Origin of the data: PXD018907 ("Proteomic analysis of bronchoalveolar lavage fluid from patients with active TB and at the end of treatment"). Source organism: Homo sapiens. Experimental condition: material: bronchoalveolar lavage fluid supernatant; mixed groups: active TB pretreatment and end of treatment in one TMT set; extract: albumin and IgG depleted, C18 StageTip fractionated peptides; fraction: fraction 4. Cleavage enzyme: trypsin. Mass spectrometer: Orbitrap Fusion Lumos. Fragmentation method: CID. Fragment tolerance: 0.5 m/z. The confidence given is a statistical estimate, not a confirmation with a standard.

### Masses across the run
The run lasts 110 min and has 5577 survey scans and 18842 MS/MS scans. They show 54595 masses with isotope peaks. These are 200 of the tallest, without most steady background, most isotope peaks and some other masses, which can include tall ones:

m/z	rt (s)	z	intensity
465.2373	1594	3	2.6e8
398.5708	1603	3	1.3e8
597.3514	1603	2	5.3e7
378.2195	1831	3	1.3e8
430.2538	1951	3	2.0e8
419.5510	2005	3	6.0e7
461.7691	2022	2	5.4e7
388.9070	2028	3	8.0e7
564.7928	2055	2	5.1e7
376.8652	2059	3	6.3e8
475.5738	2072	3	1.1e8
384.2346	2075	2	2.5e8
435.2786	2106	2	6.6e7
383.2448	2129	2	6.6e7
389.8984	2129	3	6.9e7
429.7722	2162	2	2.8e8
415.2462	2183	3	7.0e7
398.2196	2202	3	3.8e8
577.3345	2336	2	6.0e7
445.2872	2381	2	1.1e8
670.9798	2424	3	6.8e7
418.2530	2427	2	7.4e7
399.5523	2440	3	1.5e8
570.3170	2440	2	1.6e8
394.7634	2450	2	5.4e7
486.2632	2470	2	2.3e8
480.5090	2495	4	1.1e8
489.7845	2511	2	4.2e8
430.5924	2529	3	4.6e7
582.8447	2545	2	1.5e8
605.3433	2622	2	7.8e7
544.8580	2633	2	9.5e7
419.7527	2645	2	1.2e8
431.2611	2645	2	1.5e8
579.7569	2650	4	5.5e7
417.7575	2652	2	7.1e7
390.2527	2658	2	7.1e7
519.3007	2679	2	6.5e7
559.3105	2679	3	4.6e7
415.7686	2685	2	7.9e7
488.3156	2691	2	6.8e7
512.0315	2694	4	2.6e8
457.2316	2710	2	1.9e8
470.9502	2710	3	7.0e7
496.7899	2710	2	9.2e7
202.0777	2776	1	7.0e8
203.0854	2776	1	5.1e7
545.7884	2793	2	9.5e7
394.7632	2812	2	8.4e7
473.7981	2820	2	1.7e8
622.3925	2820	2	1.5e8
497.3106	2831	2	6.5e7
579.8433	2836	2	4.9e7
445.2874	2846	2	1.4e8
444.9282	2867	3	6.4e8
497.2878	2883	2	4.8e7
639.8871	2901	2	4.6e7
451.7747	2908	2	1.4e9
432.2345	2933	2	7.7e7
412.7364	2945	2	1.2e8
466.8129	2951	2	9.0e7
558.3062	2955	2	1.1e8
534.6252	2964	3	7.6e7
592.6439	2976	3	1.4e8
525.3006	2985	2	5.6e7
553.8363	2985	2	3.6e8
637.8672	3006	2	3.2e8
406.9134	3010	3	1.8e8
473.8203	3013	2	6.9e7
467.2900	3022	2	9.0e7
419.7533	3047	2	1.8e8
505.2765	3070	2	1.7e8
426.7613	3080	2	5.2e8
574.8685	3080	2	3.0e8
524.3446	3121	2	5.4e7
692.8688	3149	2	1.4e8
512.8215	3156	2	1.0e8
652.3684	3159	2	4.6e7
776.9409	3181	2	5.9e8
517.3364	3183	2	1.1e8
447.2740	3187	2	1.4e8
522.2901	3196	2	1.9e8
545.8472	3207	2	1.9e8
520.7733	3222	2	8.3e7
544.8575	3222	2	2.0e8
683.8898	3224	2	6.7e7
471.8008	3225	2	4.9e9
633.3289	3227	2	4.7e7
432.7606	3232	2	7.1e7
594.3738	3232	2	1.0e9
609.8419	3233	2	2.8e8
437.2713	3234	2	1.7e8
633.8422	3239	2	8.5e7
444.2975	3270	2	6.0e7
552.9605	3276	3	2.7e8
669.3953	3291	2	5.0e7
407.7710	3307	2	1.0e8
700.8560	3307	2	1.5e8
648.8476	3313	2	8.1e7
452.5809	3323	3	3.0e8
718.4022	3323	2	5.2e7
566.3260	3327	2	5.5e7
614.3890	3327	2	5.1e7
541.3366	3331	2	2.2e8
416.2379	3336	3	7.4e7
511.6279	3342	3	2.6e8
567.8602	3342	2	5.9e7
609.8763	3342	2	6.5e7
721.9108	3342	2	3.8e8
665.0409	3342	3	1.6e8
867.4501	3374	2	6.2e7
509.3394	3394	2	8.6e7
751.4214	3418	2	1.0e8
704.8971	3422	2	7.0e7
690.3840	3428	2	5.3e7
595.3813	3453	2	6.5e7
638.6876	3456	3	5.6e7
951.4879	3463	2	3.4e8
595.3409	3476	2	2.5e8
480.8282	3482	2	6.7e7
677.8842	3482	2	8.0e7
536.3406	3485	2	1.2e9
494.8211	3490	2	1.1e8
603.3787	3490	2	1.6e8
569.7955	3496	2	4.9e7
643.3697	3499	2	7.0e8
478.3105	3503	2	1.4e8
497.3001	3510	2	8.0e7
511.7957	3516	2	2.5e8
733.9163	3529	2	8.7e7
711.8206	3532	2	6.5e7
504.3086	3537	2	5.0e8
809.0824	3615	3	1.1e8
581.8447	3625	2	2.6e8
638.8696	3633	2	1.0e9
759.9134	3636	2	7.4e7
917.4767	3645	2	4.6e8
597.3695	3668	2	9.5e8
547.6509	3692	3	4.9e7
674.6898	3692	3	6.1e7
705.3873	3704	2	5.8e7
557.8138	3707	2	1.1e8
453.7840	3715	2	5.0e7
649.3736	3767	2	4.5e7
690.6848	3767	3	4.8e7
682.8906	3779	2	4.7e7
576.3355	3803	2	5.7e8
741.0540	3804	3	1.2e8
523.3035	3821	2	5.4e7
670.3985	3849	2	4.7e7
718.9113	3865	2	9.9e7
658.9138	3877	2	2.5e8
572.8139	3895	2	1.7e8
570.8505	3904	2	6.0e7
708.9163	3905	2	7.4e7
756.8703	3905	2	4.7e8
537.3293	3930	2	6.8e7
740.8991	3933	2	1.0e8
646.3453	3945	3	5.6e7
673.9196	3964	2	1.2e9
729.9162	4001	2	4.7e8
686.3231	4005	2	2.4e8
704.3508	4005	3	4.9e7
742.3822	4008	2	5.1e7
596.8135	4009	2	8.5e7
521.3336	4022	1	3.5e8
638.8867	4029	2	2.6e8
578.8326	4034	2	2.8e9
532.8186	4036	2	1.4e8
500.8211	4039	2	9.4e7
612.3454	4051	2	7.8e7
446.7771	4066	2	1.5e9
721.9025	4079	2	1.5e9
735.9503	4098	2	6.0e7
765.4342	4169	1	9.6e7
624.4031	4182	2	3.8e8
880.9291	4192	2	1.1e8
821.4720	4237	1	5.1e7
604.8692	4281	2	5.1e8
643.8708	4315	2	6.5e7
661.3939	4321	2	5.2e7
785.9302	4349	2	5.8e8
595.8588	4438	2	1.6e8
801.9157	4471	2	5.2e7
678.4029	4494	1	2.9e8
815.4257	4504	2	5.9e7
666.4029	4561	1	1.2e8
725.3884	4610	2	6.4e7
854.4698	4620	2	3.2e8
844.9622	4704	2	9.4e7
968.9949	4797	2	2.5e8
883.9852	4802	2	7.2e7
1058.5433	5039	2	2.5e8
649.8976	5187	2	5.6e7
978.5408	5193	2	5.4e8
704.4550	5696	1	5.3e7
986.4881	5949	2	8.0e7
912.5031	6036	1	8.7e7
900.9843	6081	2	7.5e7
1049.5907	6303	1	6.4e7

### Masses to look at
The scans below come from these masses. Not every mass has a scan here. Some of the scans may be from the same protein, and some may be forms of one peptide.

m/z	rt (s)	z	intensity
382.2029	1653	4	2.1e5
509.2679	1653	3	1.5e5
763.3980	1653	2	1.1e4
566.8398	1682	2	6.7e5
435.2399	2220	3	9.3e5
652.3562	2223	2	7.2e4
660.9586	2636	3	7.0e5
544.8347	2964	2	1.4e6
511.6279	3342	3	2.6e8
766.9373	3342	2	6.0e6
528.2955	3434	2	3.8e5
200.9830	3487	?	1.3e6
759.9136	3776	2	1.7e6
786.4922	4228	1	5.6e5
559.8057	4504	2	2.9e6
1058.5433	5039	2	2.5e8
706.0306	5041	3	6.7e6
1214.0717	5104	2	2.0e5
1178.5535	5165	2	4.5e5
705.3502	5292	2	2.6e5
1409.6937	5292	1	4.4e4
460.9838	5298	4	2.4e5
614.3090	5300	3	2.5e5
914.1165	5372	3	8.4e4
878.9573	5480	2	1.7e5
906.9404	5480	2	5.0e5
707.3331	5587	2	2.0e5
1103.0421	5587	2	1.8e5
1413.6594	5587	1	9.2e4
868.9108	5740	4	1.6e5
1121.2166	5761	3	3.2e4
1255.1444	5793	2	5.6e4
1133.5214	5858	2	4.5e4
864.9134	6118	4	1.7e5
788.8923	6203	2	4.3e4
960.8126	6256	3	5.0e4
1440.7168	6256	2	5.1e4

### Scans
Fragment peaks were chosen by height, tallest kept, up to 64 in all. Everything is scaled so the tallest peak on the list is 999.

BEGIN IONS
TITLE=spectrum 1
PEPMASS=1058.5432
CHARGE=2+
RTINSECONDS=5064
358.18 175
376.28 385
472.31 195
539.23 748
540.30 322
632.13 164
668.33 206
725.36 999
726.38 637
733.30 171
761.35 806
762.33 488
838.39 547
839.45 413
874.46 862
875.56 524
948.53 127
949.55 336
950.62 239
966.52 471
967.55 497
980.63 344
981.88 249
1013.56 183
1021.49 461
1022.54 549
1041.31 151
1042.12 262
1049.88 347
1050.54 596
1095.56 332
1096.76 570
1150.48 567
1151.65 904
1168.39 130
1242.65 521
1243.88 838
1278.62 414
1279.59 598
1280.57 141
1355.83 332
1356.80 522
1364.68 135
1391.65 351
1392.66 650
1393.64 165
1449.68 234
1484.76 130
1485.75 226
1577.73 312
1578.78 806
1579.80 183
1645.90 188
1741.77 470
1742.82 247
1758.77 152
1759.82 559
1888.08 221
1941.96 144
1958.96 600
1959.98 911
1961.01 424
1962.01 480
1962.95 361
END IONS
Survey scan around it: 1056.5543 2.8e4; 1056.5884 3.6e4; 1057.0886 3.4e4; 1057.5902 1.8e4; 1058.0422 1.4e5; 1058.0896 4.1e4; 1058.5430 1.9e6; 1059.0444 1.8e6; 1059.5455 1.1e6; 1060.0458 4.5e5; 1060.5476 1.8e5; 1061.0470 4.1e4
Leading candidate: (tmt)-QNC(cam)ELFEQLGEYK(tmt)
Match confidence: firm
From: Albumin (ALB, P02768)
Fragment assignments: 725.36 (y4), 874.46 (b5), 761.35 (b4), 539.23 (y2), 1150.48 (b7), 838.39 (y5), 875.56 (b5 iso1), 1242.65 (y8), 762.33 (b4 iso1), 966.52 (y6), 1021.49 (b6), 1278.62 (b8), 376.28 (y1), 1391.65 (b9), 1049.88 (prec-H2O²⁺), 1095.56 (y7), 1355.83 (y9), 540.30 (y2 iso1), 1577.73 (b11), 668.33 (y3), 472.31 (b2), 358.18 (b1), 733.30 (a4), 632.13 (b3), 1758.77 (y12), 1484.76 (y10), 948.53 (y6-H2O)

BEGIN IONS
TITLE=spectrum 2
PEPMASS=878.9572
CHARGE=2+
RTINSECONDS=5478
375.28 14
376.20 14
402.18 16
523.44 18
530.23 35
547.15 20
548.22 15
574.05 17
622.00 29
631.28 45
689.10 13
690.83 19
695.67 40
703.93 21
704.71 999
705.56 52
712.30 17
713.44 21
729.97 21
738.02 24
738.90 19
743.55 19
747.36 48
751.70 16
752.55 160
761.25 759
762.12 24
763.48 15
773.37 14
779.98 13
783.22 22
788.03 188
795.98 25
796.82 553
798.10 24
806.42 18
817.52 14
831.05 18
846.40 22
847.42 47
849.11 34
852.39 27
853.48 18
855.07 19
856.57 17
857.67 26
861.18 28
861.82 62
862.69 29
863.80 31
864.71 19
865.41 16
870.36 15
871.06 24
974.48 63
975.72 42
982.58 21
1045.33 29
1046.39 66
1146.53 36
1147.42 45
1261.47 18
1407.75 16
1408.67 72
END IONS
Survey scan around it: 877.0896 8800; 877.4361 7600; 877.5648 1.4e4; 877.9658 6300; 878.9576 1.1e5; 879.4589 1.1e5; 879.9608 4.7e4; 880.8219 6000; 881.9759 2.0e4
Leading candidate: (tmt)-TAQTGSAQATNFIAF
Match confidence: good
From: Mucin-4 (MUC4, Q99102)
Fragment assignments: 1408.67 (y14-H2O), 974.48 (b8), 747.36 (a6), 631.28 (b4), 1146.53 (b10), 530.23 (b3), 1045.33 (b9), 846.40 (b7), 783.22 (y7), 982.58 (y9), 712.30 (y6)

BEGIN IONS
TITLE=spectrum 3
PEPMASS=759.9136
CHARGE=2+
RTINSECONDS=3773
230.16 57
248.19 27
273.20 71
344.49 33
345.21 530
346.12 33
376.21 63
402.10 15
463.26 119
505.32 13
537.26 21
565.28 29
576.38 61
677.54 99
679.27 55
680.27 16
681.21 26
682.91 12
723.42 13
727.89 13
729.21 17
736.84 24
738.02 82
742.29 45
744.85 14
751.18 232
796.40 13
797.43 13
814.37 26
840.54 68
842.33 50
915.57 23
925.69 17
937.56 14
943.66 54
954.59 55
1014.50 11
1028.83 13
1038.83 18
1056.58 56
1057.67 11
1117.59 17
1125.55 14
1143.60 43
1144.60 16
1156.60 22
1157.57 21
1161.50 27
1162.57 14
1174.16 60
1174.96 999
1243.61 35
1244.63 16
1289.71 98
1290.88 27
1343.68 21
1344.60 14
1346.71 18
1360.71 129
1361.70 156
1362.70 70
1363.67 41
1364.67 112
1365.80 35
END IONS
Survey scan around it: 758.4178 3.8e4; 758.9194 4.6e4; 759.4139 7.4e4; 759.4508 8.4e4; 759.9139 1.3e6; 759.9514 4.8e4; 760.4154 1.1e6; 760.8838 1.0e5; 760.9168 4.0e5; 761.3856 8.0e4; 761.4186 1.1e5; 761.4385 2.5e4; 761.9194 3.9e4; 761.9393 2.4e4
Leading candidate: (tmt)-DGYNYTLSK(tmt)
Match confidence: firm
From: Protein S100-A11 (S100A11, P31949)
Fragment assignments: 1174.96 (y8), 345.21 (b1), 751.18 (prec-H2O²⁺), 463.26 (y2), 677.54 (y4), 840.54 (y5), 376.21 (y1), 576.38 (y3), 1056.58 (b7), 679.27 (b4), 954.59 (y6), 943.66 (b6), 842.33 (b5), 1143.60 (b8), 565.28 (b3), 814.37 (a5), 1156.60 (y8-H2O), 537.26 (a3), 1144.60 (b8 iso1), 680.27 (b4 iso1), 1057.67 (b7 iso1)

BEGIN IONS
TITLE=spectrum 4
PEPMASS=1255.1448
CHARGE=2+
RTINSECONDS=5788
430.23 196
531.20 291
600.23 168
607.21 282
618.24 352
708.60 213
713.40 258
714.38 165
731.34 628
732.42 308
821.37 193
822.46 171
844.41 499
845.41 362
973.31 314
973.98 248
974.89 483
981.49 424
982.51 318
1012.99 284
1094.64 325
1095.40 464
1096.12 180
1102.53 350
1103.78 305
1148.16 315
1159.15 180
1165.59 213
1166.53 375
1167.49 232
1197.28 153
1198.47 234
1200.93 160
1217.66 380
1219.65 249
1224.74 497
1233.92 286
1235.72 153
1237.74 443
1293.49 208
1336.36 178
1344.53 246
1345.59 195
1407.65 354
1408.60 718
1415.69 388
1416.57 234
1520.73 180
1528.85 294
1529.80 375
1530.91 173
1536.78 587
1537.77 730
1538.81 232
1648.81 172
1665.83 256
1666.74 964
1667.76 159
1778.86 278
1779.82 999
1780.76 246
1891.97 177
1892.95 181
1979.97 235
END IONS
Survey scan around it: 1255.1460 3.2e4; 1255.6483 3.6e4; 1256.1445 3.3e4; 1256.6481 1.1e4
Leading candidate: (tmt)-EATSILEENQALC(cam)TITSFPR
Match confidence: firm
From: Glutamate--cysteine ligase catalytic subunit (GCLC, P48506)
Fragment assignments: 731.34 (b5), 1536.78 (y13), 844.41 (b6), 981.49 (y8), 1415.69 (b11), 1407.65 (y12), 618.24 (b4), 1102.53 (b8), 1094.64 (y9), 982.51 (y8 iso1), 732.42 (b5 iso1), 1528.85 (b12), 531.20 (b3), 607.21 (y5), 1778.86 (y15), 713.40 (b5-H2O), 1665.83 (y14), 1344.53 (b10), 1198.47 (b9-H2O), 1416.57 (b11 iso1), 1165.59 (y10), 1293.49 (y11), 430.23 (b2), 1345.59 (b10 iso1), 821.37 (y7), 1892.95 (y16 iso1), 1891.97 (y16), 1648.81 (y14-NH3), 600.23 (b4-H2O)

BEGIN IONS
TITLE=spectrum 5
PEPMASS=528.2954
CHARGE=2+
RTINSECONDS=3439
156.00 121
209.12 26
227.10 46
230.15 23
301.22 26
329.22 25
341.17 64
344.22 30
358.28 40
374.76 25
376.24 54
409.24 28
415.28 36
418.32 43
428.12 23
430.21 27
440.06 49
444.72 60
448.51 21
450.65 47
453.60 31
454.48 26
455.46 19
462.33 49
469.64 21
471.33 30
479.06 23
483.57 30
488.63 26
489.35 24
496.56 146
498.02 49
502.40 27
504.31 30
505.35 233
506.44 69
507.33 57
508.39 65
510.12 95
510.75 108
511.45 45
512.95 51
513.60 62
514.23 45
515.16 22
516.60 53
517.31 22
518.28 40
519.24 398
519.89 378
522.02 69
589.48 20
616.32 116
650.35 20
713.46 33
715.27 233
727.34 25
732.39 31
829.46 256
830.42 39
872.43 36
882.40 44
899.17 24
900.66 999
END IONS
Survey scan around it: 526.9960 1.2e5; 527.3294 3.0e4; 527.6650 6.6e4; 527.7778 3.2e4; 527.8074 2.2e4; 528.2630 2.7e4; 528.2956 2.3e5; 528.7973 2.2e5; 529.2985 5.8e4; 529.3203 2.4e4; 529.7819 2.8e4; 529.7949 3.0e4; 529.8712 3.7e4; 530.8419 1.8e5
Leading candidate: (tmt)-VTWVNAH
Match confidence: firm
From: Mucin-4 (MUC4, Q99102)
Fragment assignments: 900.66 (b6), 519.24 (prec-H2O²⁺), 829.46 (b5), 715.27 (b4), 156.00 (y1), 616.32 (b3), 341.17 (y3), 227.10 (y2), 882.40 (b6-H2O), 830.42 (b5 iso1), 430.21 (b2), 301.22 (a1), 209.12 (y2-H2O), 727.34 (y6), 329.22 (b1)

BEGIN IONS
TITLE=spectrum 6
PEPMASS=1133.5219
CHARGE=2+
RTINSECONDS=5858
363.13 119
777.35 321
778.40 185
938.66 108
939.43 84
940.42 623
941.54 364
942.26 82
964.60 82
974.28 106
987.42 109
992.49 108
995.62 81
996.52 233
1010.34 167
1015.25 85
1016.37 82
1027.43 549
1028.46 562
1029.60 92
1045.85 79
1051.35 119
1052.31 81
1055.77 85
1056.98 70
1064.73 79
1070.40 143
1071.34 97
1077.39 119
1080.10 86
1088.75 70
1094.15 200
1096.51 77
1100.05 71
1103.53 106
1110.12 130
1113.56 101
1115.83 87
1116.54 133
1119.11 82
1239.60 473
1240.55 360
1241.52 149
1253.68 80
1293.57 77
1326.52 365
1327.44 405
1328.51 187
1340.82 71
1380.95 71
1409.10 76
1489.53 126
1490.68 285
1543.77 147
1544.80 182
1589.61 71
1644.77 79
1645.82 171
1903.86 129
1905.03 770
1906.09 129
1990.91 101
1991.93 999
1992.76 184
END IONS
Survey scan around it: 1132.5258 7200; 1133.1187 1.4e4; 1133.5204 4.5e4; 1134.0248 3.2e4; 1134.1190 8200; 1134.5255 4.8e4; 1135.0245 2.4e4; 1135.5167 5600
Leading candidate: (tmt)-GYDLVYSPQSGFTC(cam)VSPC(cam)
Match confidence: good
From: Mucin-4 (MUC4, Q99102)
Fragment assignments: 940.42 (b6), 1027.43 (b7), 1239.60 (y11), 1326.52 (y12), 941.54 (b6 iso1), 1240.55 (y11 iso1), 777.35 (b5), 778.40 (b5 iso1), 1543.77 (b12), 1903.86 (b15), 1489.53 (y13), 363.13 (y3), 1990.91 (b16), 1644.77 (b13), 1096.51 (a8)

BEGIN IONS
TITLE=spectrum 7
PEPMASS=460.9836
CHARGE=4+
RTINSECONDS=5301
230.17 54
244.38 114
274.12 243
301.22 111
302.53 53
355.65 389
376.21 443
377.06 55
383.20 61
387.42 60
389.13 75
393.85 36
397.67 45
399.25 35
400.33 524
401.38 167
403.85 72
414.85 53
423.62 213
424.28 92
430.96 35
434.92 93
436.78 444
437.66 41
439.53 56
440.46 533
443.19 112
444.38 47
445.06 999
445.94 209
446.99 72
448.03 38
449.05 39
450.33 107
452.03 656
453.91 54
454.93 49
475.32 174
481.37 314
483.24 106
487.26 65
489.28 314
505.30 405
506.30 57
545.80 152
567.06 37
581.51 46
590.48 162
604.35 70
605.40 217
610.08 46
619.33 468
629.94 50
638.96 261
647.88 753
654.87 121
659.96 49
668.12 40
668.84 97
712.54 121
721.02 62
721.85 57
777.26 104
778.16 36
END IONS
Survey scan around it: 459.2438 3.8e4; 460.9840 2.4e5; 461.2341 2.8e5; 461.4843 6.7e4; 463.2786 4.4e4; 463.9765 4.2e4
Leading candidate: (tmt)-AVM(ox)DDFAAFVEK(tmt) with an aluminium ion in place of three protons (+23.958 Da); the site is not settled
Match confidence: good
From: Albumin (ALB, P02768)
Fragment assignments: 647.88 (y9²⁺), 400.33 (b2), 619.33 (b9²⁺), 376.21 (y1), 505.30 (y2), 638.96 (y9-H2O²⁺), 401.38 (b2 iso1), 590.48 (y8²⁺), 545.80 (b8²⁺), 712.54 (y10-H2O²⁺), 301.22 (b1), 668.84 (b10²⁺), 604.35 (y3), 487.26 (y2-H2O), 506.30 (y2 iso1), 377.06 (y1 iso1)

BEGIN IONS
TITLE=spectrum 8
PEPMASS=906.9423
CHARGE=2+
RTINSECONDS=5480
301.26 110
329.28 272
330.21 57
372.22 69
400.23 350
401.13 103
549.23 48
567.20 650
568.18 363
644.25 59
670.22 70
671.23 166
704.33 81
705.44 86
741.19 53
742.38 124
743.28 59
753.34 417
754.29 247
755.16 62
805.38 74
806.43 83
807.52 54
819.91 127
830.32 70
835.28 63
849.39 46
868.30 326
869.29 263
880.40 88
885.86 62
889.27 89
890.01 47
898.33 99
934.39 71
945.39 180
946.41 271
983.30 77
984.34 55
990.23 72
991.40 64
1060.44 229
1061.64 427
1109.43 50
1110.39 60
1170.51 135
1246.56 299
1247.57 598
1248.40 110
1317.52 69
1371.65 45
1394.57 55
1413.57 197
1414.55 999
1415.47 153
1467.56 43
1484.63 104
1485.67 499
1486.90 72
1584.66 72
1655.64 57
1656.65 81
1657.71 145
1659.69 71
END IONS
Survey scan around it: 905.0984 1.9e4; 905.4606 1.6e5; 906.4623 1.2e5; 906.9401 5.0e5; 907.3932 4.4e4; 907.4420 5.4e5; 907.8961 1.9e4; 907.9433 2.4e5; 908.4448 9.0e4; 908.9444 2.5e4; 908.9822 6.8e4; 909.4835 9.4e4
Leading candidate: (tmt)-VAPFWDDADFSTGR
Match confidence: firm
From: Mucin-4 (MUC4, Q99102)
Fragment assignments: 567.20 (y5), 753.34 (y7), 400.23 (b2), 868.30 (y8), 1246.56 (b9), 329.28 (b1), 754.29 (y7 iso1), 1060.44 (b7), 1413.57 (y12), 945.39 (b6), 301.26 (a1), 1484.63 (y13), 401.13 (b2 iso1), 983.30 (y9), 830.32 (b5), 372.22 (a2), 644.25 (b4), 984.34 (y9 iso1), 549.23 (y5-H2O), 1467.56 (y13-NH3)

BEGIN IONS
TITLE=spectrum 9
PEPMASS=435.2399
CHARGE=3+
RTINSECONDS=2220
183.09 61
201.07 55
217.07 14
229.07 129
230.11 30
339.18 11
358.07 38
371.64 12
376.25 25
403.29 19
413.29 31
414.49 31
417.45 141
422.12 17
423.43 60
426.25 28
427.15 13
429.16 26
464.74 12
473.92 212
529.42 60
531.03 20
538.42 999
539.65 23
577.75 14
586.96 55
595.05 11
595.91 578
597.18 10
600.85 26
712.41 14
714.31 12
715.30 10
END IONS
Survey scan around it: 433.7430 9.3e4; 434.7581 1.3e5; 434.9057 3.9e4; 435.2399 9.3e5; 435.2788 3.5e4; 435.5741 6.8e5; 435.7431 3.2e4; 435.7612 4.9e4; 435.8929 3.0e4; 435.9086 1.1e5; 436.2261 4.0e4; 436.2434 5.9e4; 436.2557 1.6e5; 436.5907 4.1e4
Leading candidate: LDELRDEGK(tmt)
Match confidence: firm
From: Albumin (ALB, P02768)
Fragment assignments: 538.42 (y7²⁺), 595.91 (y8²⁺), 473.92 (y6²⁺), 417.45 (y5²⁺), 229.07 (b2), 529.42 (y7-H2O²⁺), 586.96 (y8-H2O²⁺), 201.07 (a2), 358.07 (b3), 376.25 (y1)

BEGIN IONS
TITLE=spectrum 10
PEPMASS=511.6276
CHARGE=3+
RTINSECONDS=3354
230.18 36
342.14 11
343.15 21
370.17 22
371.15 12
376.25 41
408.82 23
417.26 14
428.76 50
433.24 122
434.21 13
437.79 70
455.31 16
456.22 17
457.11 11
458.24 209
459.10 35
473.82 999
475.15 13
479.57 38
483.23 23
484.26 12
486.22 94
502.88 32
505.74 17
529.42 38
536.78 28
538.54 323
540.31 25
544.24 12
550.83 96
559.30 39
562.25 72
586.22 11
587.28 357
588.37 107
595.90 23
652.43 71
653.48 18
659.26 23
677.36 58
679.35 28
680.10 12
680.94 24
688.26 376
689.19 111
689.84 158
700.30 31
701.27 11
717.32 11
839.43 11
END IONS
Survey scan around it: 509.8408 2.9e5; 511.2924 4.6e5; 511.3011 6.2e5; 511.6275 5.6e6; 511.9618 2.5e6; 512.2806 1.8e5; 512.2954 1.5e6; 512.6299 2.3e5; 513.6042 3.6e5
Compared with scan 9, the neutral mass is about 229.16 Da heavier. Recurring here: that scan's y1, y6²⁺, y7²⁺ and y8²⁺. Moved by the same mass: that scan's b2 to 458.24, b3 to 587.28.
Leading candidate: (tmt)-LDELRDEGK(tmt)
Match confidence: firm
From: Albumin (ALB, P02768)
Fragment assignments: 473.82 (y6²⁺), 587.28 (b3), 538.54 (y7²⁺), 458.24 (b2), 433.24 (y2), 588.37 (b3 iso1), 550.83 (b7²⁺), 486.22 (b6²⁺), 562.25 (y3), 677.36 (y4), 428.76 (b5²⁺), 376.25 (y1), 559.30 (a3), 459.10 (b2 iso1), 700.30 (b4), 595.90 (y8²⁺), 343.15 (b1), 434.21 (y2 iso1), 701.27 (b4 iso1)

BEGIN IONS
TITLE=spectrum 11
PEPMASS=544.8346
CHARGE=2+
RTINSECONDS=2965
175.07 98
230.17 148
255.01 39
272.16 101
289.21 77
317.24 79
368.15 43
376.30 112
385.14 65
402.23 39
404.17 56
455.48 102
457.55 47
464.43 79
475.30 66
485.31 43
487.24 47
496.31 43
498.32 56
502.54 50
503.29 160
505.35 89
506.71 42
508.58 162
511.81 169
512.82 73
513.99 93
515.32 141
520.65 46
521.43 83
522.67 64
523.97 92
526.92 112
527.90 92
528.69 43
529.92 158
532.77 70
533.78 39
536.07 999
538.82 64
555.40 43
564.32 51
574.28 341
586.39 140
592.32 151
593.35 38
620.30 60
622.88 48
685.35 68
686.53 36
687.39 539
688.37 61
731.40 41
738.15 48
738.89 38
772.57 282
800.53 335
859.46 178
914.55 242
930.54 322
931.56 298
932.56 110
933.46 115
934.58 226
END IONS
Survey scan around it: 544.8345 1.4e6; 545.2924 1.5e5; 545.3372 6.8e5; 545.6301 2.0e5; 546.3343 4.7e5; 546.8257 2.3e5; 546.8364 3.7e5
Leading candidate: (tmt)-SSVALINR
Match confidence: firm
From: Ras GTPase-activating-like protein IQGAP1 (IQGAP1, P46940)
Fragment assignments: 536.07 (prec-H2O²⁺), 687.39 (b5), 574.28 (b4), 800.53 (b6), 914.55 (b7), 503.29 (b3), 515.32 (y4), 586.39 (y5), 376.30 (a2), 272.16 (y2-NH3), 175.07 (y1), 317.24 (b1), 685.35 (y6), 475.30 (a3), 385.14 (y3-NH3), 688.37 (b5 iso1), 404.17 (b2), 498.32 (y4-NH3), 485.31 (b3-H2O), 402.23 (y3), 686.53 (y6 iso1)

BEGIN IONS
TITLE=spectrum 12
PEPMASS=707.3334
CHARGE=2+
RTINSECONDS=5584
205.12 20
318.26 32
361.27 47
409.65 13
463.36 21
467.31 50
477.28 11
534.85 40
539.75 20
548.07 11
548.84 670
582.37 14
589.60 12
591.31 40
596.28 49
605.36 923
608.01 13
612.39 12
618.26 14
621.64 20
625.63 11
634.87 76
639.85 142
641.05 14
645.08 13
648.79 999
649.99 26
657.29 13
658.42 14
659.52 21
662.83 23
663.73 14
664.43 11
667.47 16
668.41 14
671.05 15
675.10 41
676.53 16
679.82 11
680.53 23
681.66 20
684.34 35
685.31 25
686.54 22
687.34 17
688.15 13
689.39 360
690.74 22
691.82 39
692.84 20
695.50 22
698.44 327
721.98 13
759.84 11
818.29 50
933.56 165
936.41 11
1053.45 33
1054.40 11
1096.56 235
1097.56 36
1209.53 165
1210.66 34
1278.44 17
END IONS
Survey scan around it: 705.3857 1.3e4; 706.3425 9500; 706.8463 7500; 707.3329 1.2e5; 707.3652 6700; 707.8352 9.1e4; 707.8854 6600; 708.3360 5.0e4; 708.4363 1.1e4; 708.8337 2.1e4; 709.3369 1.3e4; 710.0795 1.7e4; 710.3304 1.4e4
Leading candidate: (tmt)-MPC(cam)AEDYLSV
Match confidence: firm
From: Albumin (ALB, P02768)
Fragment assignments: 689.39 (b4), 698.44 (prec-H2O²⁺), 1096.56 (b7), 933.56 (b6), 1209.53 (b8), 818.29 (b5), 596.28 (y5), 361.27 (b1), 1097.56 (b7 iso1), 1210.66 (b8 iso1), 1053.45 (y9), 318.26 (y3), 463.36 (y4-H2O), 1054.40 (y9 iso1)

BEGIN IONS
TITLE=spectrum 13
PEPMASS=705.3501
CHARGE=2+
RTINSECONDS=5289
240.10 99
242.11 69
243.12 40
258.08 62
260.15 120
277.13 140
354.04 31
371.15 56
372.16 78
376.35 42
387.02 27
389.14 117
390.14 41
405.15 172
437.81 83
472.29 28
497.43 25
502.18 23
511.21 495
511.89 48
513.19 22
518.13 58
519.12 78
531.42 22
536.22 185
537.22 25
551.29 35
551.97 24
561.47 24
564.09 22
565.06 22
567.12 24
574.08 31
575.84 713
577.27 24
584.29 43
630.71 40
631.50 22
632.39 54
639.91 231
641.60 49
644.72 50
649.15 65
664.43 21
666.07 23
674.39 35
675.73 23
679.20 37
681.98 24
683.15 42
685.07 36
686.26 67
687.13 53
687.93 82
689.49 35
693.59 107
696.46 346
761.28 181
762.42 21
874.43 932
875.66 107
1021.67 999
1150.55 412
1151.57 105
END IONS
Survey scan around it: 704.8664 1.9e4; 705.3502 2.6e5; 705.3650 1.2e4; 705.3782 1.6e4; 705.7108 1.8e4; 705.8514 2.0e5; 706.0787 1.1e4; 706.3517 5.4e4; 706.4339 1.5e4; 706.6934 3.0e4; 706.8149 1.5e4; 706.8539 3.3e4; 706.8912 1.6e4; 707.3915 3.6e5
Compared with scan 1, this peptide measures about 706.39 Da lighter. Recurring here: that scan's b2, b4, b5, b6 and b7. Moved by the same mass: scan 1's y6 to 260.15 (y2 here), y7 to 389.14 (y3 here), y8 to 536.22 (y4 here).
Leading candidate: (tmt)-QNC(cam)ELFEQL
Match confidence: firm
From: Albumin (ALB, P02768)
Fragment assignments: 1021.67 (b6), 874.43 (b5), 1150.55 (b7), 696.46 (prec-H2O²⁺), 536.22 (y4), 761.28 (b4), 260.15 (y2), 389.14 (y3), 1151.57 (b7 iso1), 372.16 (y3-NH3), 242.11 (y2-H2O), 371.15 (y3-H2O), 390.14 (y3 iso1), 472.29 (b2), 537.22 (y4 iso1), 762.42 (b4 iso1)

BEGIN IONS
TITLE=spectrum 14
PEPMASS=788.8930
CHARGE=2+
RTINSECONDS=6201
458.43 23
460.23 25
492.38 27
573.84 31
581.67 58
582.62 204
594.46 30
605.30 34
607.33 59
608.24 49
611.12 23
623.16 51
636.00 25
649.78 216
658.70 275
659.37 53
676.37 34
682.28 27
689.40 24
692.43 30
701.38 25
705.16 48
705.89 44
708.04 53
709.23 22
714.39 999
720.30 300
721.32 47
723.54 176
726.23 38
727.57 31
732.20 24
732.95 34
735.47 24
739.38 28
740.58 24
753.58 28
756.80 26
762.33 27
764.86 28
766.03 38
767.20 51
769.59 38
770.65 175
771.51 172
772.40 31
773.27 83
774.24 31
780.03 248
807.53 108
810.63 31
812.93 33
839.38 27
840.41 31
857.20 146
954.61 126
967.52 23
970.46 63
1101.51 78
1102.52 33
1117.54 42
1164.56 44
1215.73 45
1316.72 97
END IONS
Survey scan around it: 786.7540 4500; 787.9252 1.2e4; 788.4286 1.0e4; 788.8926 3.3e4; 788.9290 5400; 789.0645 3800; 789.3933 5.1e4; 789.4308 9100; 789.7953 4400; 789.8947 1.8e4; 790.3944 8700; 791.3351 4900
Leading candidate: (tmt)-TEFLSFM(ox)NTEL
Match confidence: firm
From: Protein S100-A11 (S100A11, P31949)
Fragment assignments: 720.30 (b4), 780.03 (prec-H2O²⁺), 857.20 (y7), 954.61 (b6), 807.53 (b5), 1316.72 (b9), 1101.51 (b7), 970.46 (y8), 607.33 (b3), 623.16 (y5), 721.32 (b4 iso1), 1215.73 (b8), 1117.54 (y9), 605.30 (y5-H2O), 1102.52 (b7 iso1), 840.41 (y7-NH3), 692.43 (a4), 839.38 (y7-H2O), 460.23 (b2)

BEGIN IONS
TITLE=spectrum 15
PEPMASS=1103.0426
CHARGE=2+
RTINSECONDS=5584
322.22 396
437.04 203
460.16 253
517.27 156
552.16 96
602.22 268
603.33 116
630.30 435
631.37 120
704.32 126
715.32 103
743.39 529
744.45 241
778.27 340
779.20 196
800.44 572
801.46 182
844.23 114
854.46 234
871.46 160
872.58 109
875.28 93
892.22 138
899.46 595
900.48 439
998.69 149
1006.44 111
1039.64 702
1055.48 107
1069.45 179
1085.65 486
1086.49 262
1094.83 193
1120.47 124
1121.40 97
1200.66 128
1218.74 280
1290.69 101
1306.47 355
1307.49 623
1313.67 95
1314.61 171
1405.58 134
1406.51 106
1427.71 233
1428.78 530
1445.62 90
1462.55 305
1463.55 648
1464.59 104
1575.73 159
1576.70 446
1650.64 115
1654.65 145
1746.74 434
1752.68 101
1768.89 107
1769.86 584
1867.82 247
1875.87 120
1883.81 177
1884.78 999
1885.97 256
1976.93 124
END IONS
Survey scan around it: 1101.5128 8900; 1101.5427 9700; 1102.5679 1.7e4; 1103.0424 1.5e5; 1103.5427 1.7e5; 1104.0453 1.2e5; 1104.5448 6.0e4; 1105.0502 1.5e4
Leading candidate: (tmt)-TEGLLGVWNNNPEDDFR
Match confidence: firm
From: Mucin-4 (MUC4, Q99102)
Fragment assignments: 899.46 (b7), 800.44 (b6), 743.39 (b5), 1085.65 (b8), 900.48 (b7 iso1), 630.30 (b4), 322.22 (y2), 1306.47 (y10), 778.27 (y6), 1462.55 (y12), 602.22 (a4), 1086.49 (b8 iso1), 460.16 (b2), 744.45 (b5 iso1), 1427.71 (b11), 437.04 (y3), 779.20 (y6 iso1), 801.46 (b6 iso1), 1883.81 (b15), 871.46 (a7), 1575.73 (y13), 517.27 (b3), 892.22 (y7), 1405.58 (y11), 1120.47 (y9), 631.37 (b4 iso1), 1006.44 (y8), 1768.89 (b14), 1406.51 (y11 iso1), 715.32 (a5), 1121.40 (y9 iso1), 552.16 (y4), 1313.67 (b10), 875.28 (y7-NH3), 1445.62 (y12-NH3)

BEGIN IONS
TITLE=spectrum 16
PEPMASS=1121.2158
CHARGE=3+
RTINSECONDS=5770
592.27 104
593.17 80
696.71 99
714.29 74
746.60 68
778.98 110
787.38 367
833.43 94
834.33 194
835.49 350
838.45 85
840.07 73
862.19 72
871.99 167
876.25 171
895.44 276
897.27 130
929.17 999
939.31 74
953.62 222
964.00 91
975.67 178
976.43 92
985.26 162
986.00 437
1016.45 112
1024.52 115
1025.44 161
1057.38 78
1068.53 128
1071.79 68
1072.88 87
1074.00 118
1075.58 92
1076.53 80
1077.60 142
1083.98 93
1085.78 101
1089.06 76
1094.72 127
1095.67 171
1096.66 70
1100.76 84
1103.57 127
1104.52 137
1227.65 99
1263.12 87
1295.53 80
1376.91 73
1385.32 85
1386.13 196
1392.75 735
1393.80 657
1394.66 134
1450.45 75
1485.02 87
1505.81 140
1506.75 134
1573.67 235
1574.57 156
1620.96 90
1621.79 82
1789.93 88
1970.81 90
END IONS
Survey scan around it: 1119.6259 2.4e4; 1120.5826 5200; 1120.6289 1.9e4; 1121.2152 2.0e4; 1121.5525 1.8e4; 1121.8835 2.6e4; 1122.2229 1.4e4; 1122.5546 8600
Leading candidate: (tmt)-HC(cam)IAEVENDEM(ox)PADLPSLAADFVESK(tmt)
Match confidence: firm
From: Albumin (ALB, P02768)
Fragment assignments: 929.17 (b14²⁺), 1392.75 (y11), 1393.80 (y11 iso1), 787.38 (b11²⁺), 895.44 (y15²⁺), 1573.67 (b11), 953.62 (y6), 1386.13 (b23²⁺), 1095.67 (y8), 985.26 (b15²⁺), 1025.44 (b16-NH3²⁺ or b16-H2O²⁺), 1574.57 (b11 iso1), 1077.60 (b17²⁺ or y8-H2O), 1505.81 (y12), 1506.75 (y12 iso1), 1068.53 (b7), 1024.52 (y7), 592.27 (y3), 1620.96 (y13), 838.45 (y5), 1621.79 (y13 iso1), 1450.45 (b24²⁺), 939.31 (b6), 714.29 (b10²⁺), 1376.91 (b23-H2O²⁺), 1096.66 (y8 iso1)

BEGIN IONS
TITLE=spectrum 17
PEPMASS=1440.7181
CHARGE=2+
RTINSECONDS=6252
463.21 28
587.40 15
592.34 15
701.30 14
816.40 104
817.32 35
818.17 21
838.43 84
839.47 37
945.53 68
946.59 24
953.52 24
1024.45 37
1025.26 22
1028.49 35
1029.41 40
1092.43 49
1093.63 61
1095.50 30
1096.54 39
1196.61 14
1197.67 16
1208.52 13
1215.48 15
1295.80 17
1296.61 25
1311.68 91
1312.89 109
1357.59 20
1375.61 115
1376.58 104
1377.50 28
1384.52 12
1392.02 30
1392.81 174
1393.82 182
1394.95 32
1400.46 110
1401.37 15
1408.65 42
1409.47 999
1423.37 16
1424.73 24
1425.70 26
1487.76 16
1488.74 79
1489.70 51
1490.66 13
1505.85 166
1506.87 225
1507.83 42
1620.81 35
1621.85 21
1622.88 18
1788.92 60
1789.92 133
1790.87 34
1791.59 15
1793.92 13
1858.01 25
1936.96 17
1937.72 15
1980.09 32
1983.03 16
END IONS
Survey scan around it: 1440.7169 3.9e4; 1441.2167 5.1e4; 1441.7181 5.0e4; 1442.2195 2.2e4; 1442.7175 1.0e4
Against scan 16, this peptide measures about 481.20 Da lighter. Recurring here: scan 16's y3, y5, y6, y7, y8, y11, y12 and y13. Moved by the same mass: scan 16's b11 to 1092.43 (b7 here).
Leading candidate: (tmt)-EVENDEM(ox)PADLPSLAADFVESK(tmt)
Match confidence: firm
From: Albumin (ALB, P02768)
Fragment assignments: 1393.82 (y11 iso1), 1392.81 (y11), 1505.85 (y12), 1375.61 (b10), 816.40 (b5), 1376.58 (b10 iso1), 838.43 (y5), 945.53 (b6), 1788.92 (y15), 1092.43 (b7), 839.47 (y5 iso1), 1024.45 (y7), 817.32 (b5 iso1), 1620.81 (y13), 1095.50 (y8), 463.21 (y2), 953.52 (y6), 946.59 (b6 iso1), 1025.26 (y7 iso1), 1621.85 (y13 iso1), 1357.59 (b10-H2O), 1295.80 (y10), 592.34 (y3)

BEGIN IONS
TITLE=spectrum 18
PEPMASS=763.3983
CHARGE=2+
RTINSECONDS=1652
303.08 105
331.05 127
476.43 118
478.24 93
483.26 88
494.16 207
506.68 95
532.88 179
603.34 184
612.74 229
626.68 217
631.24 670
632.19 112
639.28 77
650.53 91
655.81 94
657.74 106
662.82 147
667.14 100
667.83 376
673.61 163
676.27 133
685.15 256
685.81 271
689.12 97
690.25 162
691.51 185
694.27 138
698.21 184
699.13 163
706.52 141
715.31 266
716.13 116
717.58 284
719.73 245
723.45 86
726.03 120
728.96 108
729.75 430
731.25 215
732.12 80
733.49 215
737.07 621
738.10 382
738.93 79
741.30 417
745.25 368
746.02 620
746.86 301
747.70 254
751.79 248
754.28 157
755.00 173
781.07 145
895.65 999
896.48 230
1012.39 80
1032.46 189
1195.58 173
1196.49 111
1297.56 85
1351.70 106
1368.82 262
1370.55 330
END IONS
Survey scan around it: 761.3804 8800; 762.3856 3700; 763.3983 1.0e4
Leading candidate: (tmt)-TYHPGAVHC(cam)VR
Match confidence: firm
From: Sushi domain-containing protein 2 (SUSD2, Q9UGT4)
Fragment assignments: 895.65 (y8), 631.24 (b3), 741.30 (y6), 896.48 (y8 iso1), 494.16 (b2), 1032.46 (y9), 603.34 (a3), 1195.58 (y10), 754.28 (prec-H2O²⁺), 331.05 (b1), 632.19 (b3 iso1), 1196.49 (y10 iso1), 1351.70 (b10), 303.08 (a1)

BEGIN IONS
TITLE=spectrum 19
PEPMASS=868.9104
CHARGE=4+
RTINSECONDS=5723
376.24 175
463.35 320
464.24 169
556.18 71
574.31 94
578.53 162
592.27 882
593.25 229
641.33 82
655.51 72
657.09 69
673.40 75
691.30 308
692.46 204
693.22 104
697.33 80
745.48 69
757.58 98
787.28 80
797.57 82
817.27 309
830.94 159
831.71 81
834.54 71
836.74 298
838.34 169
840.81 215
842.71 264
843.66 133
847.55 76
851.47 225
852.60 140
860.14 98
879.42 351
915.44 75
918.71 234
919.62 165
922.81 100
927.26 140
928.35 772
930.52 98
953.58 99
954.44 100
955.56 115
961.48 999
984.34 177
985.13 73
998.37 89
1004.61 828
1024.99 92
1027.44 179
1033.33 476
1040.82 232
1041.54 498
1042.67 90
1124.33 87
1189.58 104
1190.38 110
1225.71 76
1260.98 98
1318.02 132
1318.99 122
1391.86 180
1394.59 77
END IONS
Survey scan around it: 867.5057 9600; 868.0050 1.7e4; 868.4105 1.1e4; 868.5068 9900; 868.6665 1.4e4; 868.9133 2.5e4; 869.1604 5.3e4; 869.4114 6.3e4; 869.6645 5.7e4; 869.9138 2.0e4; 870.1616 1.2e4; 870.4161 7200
Compared with scan 16, the neutral mass is about 110.99 Da heavier. The peaks in common include scan 16's y3, y5 and y6. Moved by the same mass, divided by the ion's charge: that scan's b14²⁺ to 984.34 (b15²⁺ here), b15²⁺ to 1040.82 (b16²⁺ here).
Leading candidate: (tmt)-SHC(cam)IAEVENDEM(ox)PADLPSLAADFVESK(tmt), carrying an aluminium ion in place of three protons (+23.958 Da) at an undetermined site
Match confidence: good
From: Albumin (ALB, P02768)
Fragment assignments: 592.27 (y3), 879.42 (b13²⁺), 463.35 (y2), 691.30 (y4), 1040.82 (b16²⁺), 593.25 (y3 iso1), 1391.86 (b23²⁺), 984.34 (b15²⁺), 376.24 (y1), 838.34 (y5), 578.53 (b8²⁺), 830.94 (b12²⁺), 927.26 (b6), 1318.02 (b22²⁺), 1189.58 (b19²⁺), 953.58 (y6), 1260.98 (b21²⁺), 757.58 (b11²⁺), 574.31 (y3-H2O), 673.40 (y4-H2O)

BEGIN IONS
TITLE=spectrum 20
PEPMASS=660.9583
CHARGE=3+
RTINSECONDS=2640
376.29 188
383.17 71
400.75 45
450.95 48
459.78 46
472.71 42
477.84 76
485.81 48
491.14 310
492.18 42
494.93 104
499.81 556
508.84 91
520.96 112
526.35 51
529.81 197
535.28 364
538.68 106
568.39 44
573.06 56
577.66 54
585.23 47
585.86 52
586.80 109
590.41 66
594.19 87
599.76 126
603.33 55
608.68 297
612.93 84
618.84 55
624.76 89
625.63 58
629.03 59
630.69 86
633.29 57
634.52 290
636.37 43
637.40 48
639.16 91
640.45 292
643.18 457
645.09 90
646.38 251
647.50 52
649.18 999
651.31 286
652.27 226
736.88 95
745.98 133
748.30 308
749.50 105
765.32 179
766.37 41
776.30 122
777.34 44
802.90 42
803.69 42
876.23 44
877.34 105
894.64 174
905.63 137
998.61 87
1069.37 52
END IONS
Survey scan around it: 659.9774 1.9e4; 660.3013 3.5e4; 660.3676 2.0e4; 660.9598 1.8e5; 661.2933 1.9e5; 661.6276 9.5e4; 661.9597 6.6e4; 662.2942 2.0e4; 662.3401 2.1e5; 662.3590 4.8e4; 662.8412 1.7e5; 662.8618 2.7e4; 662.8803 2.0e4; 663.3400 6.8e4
Leading candidate: unidentified

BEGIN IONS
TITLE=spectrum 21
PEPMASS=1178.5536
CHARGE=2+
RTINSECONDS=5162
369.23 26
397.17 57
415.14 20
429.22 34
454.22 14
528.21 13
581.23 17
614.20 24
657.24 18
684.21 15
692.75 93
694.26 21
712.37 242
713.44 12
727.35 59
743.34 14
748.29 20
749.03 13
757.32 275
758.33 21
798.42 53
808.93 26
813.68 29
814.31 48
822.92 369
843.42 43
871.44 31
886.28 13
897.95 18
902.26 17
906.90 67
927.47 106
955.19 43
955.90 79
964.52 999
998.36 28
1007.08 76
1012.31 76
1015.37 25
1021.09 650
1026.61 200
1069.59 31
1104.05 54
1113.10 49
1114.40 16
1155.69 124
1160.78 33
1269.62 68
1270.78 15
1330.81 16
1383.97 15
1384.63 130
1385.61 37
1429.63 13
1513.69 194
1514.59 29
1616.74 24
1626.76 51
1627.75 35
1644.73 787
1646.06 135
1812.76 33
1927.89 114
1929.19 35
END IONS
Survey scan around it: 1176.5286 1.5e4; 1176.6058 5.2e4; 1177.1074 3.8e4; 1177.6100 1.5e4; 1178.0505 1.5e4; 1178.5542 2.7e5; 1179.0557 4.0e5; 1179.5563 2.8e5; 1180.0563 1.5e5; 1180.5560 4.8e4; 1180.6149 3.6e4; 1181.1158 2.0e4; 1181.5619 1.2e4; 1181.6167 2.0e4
Leading candidate: (tmt)-SHC(cam)IAEVENDEMPADLPSL
Match confidence: firm
From: Albumin (ALB, P02768)
Fragment assignments: 964.52 (b15²⁺), 1644.73 (b12), 822.92 (b12²⁺), 757.32 (b11²⁺), 712.37 (y7), 1026.61 (b7), 1513.69 (b11), 1384.63 (b10), 1155.69 (b8), 1927.89 (b15), 927.47 (b6), 692.75 (b10²⁺), 1269.62 (b9), 906.90 (b14²⁺), 727.35 (b4), 798.42 (b5), 1626.76 (b12-H2O), 1113.10 (b18²⁺), 843.42 (y8), 1385.61 (b10 iso1), 429.22 (y4), 1812.76 (b14), 871.44 (b13²⁺), 1514.59 (b11 iso1), 1616.74 (a12), 614.20 (b3), 1270.78 (b9 iso1), 454.22 (b2), 713.44 (y7 iso1)

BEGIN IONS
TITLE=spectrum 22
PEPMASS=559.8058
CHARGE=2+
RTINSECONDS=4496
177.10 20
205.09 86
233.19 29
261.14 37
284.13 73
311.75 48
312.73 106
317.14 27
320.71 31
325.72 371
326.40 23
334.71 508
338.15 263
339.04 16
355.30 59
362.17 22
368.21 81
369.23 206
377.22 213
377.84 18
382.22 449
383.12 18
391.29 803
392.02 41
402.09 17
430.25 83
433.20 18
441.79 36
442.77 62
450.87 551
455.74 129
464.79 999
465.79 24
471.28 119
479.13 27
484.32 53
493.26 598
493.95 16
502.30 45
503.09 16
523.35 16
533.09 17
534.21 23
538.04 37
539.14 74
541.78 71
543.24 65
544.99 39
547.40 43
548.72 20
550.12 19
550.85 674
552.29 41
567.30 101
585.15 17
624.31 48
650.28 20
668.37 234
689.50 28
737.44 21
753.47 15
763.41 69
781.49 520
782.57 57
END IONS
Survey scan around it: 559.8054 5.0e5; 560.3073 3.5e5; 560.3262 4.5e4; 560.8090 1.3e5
Leading candidate: (tmt)-SLHTLFGD
Match confidence: firm
From: Albumin (ALB, P02768)
Fragment assignments: 464.79 (b6²⁺), 391.29 (b5²⁺), 550.85 (prec-H2O²⁺), 493.26 (b7²⁺), 781.49 (b5), 334.71 (b4²⁺), 338.15 (y3), 668.37 (b4), 567.30 (b3), 430.25 (b2), 763.41 (b5-H2O), 782.57 (b5 iso1), 552.29 (y5), 317.14 (b1), 534.21 (y5-H2O), 650.28 (b4-H2O)

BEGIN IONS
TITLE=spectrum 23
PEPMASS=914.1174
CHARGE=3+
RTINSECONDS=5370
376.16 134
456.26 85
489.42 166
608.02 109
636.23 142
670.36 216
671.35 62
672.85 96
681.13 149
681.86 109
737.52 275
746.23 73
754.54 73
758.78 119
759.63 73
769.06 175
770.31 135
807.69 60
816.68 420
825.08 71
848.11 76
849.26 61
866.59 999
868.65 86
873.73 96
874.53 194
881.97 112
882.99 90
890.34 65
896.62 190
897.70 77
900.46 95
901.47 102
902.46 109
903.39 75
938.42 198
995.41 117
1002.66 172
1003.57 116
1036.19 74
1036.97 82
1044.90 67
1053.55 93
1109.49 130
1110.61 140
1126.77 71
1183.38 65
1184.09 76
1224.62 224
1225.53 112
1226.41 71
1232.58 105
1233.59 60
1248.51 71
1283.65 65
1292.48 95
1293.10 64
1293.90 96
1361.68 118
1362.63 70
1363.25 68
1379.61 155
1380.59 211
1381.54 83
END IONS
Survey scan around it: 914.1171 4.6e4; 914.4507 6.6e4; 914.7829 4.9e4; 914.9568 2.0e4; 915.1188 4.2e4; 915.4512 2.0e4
Leading candidate: (tmt)-PEVDVMC(cam)TAFHDNEETFLK(tmt)
Match confidence: firm
From: Albumin (ALB, P02768)
Fragment assignments: 866.59 (y5), 816.68 (b12²⁺), 737.52 (y4), 1224.62 (y8), 670.36 (b4), 1002.66 (b15²⁺), 489.42 (y2), 1379.61 (b10), 636.23 (y3), 376.16 (y1), 1109.49 (y7), 758.78 (b11²⁺), 1361.68 (y9), 995.41 (y6), 1225.53 (y8 iso1), 608.02 (b9-H2O²⁺), 1232.58 (b9), 873.73 (b13²⁺), 900.46 (b6), 456.26 (b2), 1036.19 (y15²⁺), 1126.77 (b17²⁺), 1362.63 (y9 iso1), 1183.38 (b18²⁺), 671.35 (b4 iso1), 1233.59 (b9 iso1)

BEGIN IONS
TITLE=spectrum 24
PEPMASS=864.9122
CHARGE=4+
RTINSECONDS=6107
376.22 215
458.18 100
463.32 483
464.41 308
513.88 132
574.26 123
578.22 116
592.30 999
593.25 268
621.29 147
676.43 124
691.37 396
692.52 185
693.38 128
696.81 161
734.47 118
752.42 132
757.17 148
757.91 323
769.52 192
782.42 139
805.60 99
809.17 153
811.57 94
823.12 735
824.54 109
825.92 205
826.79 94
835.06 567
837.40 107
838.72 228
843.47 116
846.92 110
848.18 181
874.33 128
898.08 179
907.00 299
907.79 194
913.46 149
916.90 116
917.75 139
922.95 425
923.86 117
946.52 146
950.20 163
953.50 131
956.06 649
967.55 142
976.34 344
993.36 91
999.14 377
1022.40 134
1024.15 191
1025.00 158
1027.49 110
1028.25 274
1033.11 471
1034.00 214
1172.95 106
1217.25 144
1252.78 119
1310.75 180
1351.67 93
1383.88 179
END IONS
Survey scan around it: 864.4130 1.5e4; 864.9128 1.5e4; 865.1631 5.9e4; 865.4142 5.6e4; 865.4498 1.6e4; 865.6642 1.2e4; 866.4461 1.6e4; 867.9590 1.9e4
Compared with scan 19, the neutral mass is about 15.99 Da lighter. Recurring here: that scan's b8²⁺, y1, y2, y3, y4 and y6. Moved by the same mass, divided by the ion's charge: that scan's b15²⁺ to 976.34, b16²⁺ to 1033.11, b21²⁺ to 1252.78, b23²⁺ to 1383.88.
Leading candidate: (tmt)-SHC(cam)IAEVENDEMPADLPSLAADFVESK(tmt) and an aluminium ion in place of three protons (+23.958 Da), position not fixed by the fragments
Match confidence: good
From: Albumin (ALB, P02768)
Fragment assignments: 592.30 (y3), 823.12 (y13²⁺), 463.32 (y2), 1033.11 (b16²⁺), 691.37 (y4), 976.34 (b15²⁺), 907.00 (b14²⁺ or y15²⁺), 593.25 (y3 iso1), 376.22 (y1), 692.52 (y4 iso1), 898.08 (b14-H2O²⁺ or y15-H2O²⁺), 1383.88 (b23²⁺), 696.81 (y11²⁺), 1217.25 (b20²⁺), 967.55 (b15-H2O²⁺), 513.88 (b7²⁺), 953.50 (y6), 574.26 (y3-H2O), 1252.78 (b21²⁺), 578.22 (b8²⁺)

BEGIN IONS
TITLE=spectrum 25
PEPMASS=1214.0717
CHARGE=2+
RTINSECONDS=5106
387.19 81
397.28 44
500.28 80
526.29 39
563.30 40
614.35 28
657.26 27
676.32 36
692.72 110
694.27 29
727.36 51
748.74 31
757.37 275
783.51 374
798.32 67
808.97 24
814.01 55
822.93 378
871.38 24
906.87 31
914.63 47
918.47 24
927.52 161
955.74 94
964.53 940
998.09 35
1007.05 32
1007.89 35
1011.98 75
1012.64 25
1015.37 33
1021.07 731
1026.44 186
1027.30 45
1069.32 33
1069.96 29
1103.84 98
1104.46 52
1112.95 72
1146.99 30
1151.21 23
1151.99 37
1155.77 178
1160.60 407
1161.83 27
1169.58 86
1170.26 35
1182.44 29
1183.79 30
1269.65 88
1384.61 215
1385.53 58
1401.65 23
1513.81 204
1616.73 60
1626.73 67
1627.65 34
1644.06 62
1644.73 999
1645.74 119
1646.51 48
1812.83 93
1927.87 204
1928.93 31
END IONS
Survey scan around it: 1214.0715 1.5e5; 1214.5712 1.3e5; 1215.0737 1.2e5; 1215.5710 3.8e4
Compared with scan 21, this peptide measures about 71.04 Da heavier. The peaks in common include scan 21's b10, b11, b11²⁺, b12, b12²⁺, b14, b15 and b15²⁺. Shifted by that mass: that scan's y4 to 500.28 (y5 here), y7 to 783.51 (y8 here), y8 to 914.63 (y9 here).
Leading candidate: (tmt)-SHC(cam)IAEVENDEMPADLPSLA
Match confidence: firm
From: Albumin (ALB, P02768)
Fragment assignments: 1644.73 (b12), 964.53 (b15²⁺), 1021.07 (b16²⁺), 1160.60 (b19-H2O²⁺), 822.93 (b12²⁺), 783.51 (y8), 757.37 (b11²⁺), 1384.61 (b10), 1927.87 (b15), 1513.81 (b11), 1026.44 (b7), 1155.77 (b8), 927.52 (b6), 1645.74 (b12 iso1), 1812.83 (b14), 1269.65 (b9), 1169.58 (b19²⁺), 387.19 (y4), 500.28 (y5), 798.32 (b5), 1626.73 (b12-H2O), 1616.73 (a12), 1385.53 (b10 iso1), 727.36 (b4), 914.63 (y9), 1027.30 (b7 iso1), 1928.93 (b15 iso1), 614.35 (b3), 1401.65 (y13)

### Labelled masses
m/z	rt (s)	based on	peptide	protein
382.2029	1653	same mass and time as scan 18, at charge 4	(tmt)-TYHPGAVHC(cam)VR	SUSD2
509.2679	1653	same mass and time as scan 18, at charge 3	(tmt)-TYHPGAVHC(cam)VR	SUSD2
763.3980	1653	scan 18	(tmt)-TYHPGAVHC(cam)VR	SUSD2
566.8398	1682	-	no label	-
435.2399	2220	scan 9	LDELRDEGK(tmt)	ALB
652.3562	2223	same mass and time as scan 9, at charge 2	LDELRDEGK(tmt)	ALB
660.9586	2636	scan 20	no label	-
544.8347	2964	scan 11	(tmt)-SSVALINR	IQGAP1
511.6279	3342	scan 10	(tmt)-LDELRDEGK(tmt)	ALB
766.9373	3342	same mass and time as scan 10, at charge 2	(tmt)-LDELRDEGK(tmt)	ALB
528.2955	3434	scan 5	(tmt)-VTWVNAH	MUC4
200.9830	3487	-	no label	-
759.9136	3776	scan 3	(tmt)-DGYNYTLSK(tmt)	S100A11
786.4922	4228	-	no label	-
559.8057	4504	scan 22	(tmt)-SLHTLFGD	ALB
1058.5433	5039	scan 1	(tmt)-QNC(cam)ELFEQLGEYK(tmt)	ALB
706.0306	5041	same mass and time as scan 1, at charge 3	(tmt)-QNC(cam)ELFEQLGEYK(tmt)	ALB
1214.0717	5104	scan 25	(tmt)-SHC(cam)IAEVENDEMPADLPSLA	ALB
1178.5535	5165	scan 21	(tmt)-SHC(cam)IAEVENDEMPADLPSL	ALB
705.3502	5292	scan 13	(tmt)-QNC(cam)ELFEQL	ALB
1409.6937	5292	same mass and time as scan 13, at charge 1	(tmt)-QNC(cam)ELFEQL	ALB
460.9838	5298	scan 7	(tmt)-AVM(ox)DDFAAFVEK(tmt), carrying an aluminium ion in place of three protons (+23.958 Da) at an undetermined site	ALB
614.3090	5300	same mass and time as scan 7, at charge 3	(tmt)-AVM(ox)DDFAAFVEK(tmt) with an aluminium ion in place of three protons (+23.958 Da) (unlocalised)	ALB
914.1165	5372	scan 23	(tmt)-PEVDVMC(cam)TAFHDNEETFLK(tmt)	ALB
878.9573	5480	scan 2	(tmt)-TAQTGSAQATNFIAF	MUC4
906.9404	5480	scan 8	(tmt)-VAPFWDDADFSTGR	MUC4
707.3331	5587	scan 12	(tmt)-MPC(cam)AEDYLSV	ALB
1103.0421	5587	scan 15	(tmt)-TEGLLGVWNNNPEDDFR	MUC4
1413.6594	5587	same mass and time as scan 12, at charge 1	(tmt)-MPC(cam)AEDYLSV	ALB
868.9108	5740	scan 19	(tmt)-SHC(cam)IAEVENDEM(ox)PADLPSLAADFVESK(tmt) plus an aluminium ion in place of three protons (+23.958 Da), site not determined	ALB
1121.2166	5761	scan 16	(tmt)-HC(cam)IAEVENDEM(ox)PADLPSLAADFVESK(tmt)	ALB
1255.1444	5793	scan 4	(tmt)-EATSILEENQALC(cam)TITSFPR	GCLC
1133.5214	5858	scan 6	(tmt)-GYDLVYSPQSGFTC(cam)VSPC(cam)	MUC4
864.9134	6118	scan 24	(tmt)-SHC(cam)IAEVENDEMPADLPSLAADFVESK(tmt), carrying an aluminium ion in place of three protons (+23.958 Da) at an undetermined site	ALB
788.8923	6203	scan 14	(tmt)-TEFLSFM(ox)NTEL	S100A11
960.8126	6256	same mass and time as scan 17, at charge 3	(tmt)-EVENDEM(ox)PADLPSLAADFVESK(tmt)	ALB
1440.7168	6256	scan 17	(tmt)-EVENDEM(ox)PADLPSLAADFVESK(tmt)	ALB

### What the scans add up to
- Scans 1, 7, 9, 10, 12, 13, 16, 17, 19, 21, 22, 23, 24 and 25: 12 peptides of Albumin (ALB, P02768). These scans cover residues 89-96, 142-160, 206-214, 311-337, 414-426, 470-479 and 570-581 of its 609 residues.
- Scans 2, 5, 6, 8 and 15: 5 peptides of Mucin-4 (MUC4, Q99102). These scans cover residues 4395-4408, 4451-4457, 4724-4738, 4833-4849 and 5307-5324 of its 5412 residues.
- Scans 3 and 14: 2 peptides of Protein S100-A11 (S100A11, P31949). These scans cover residues 28-47 of its 105 residues.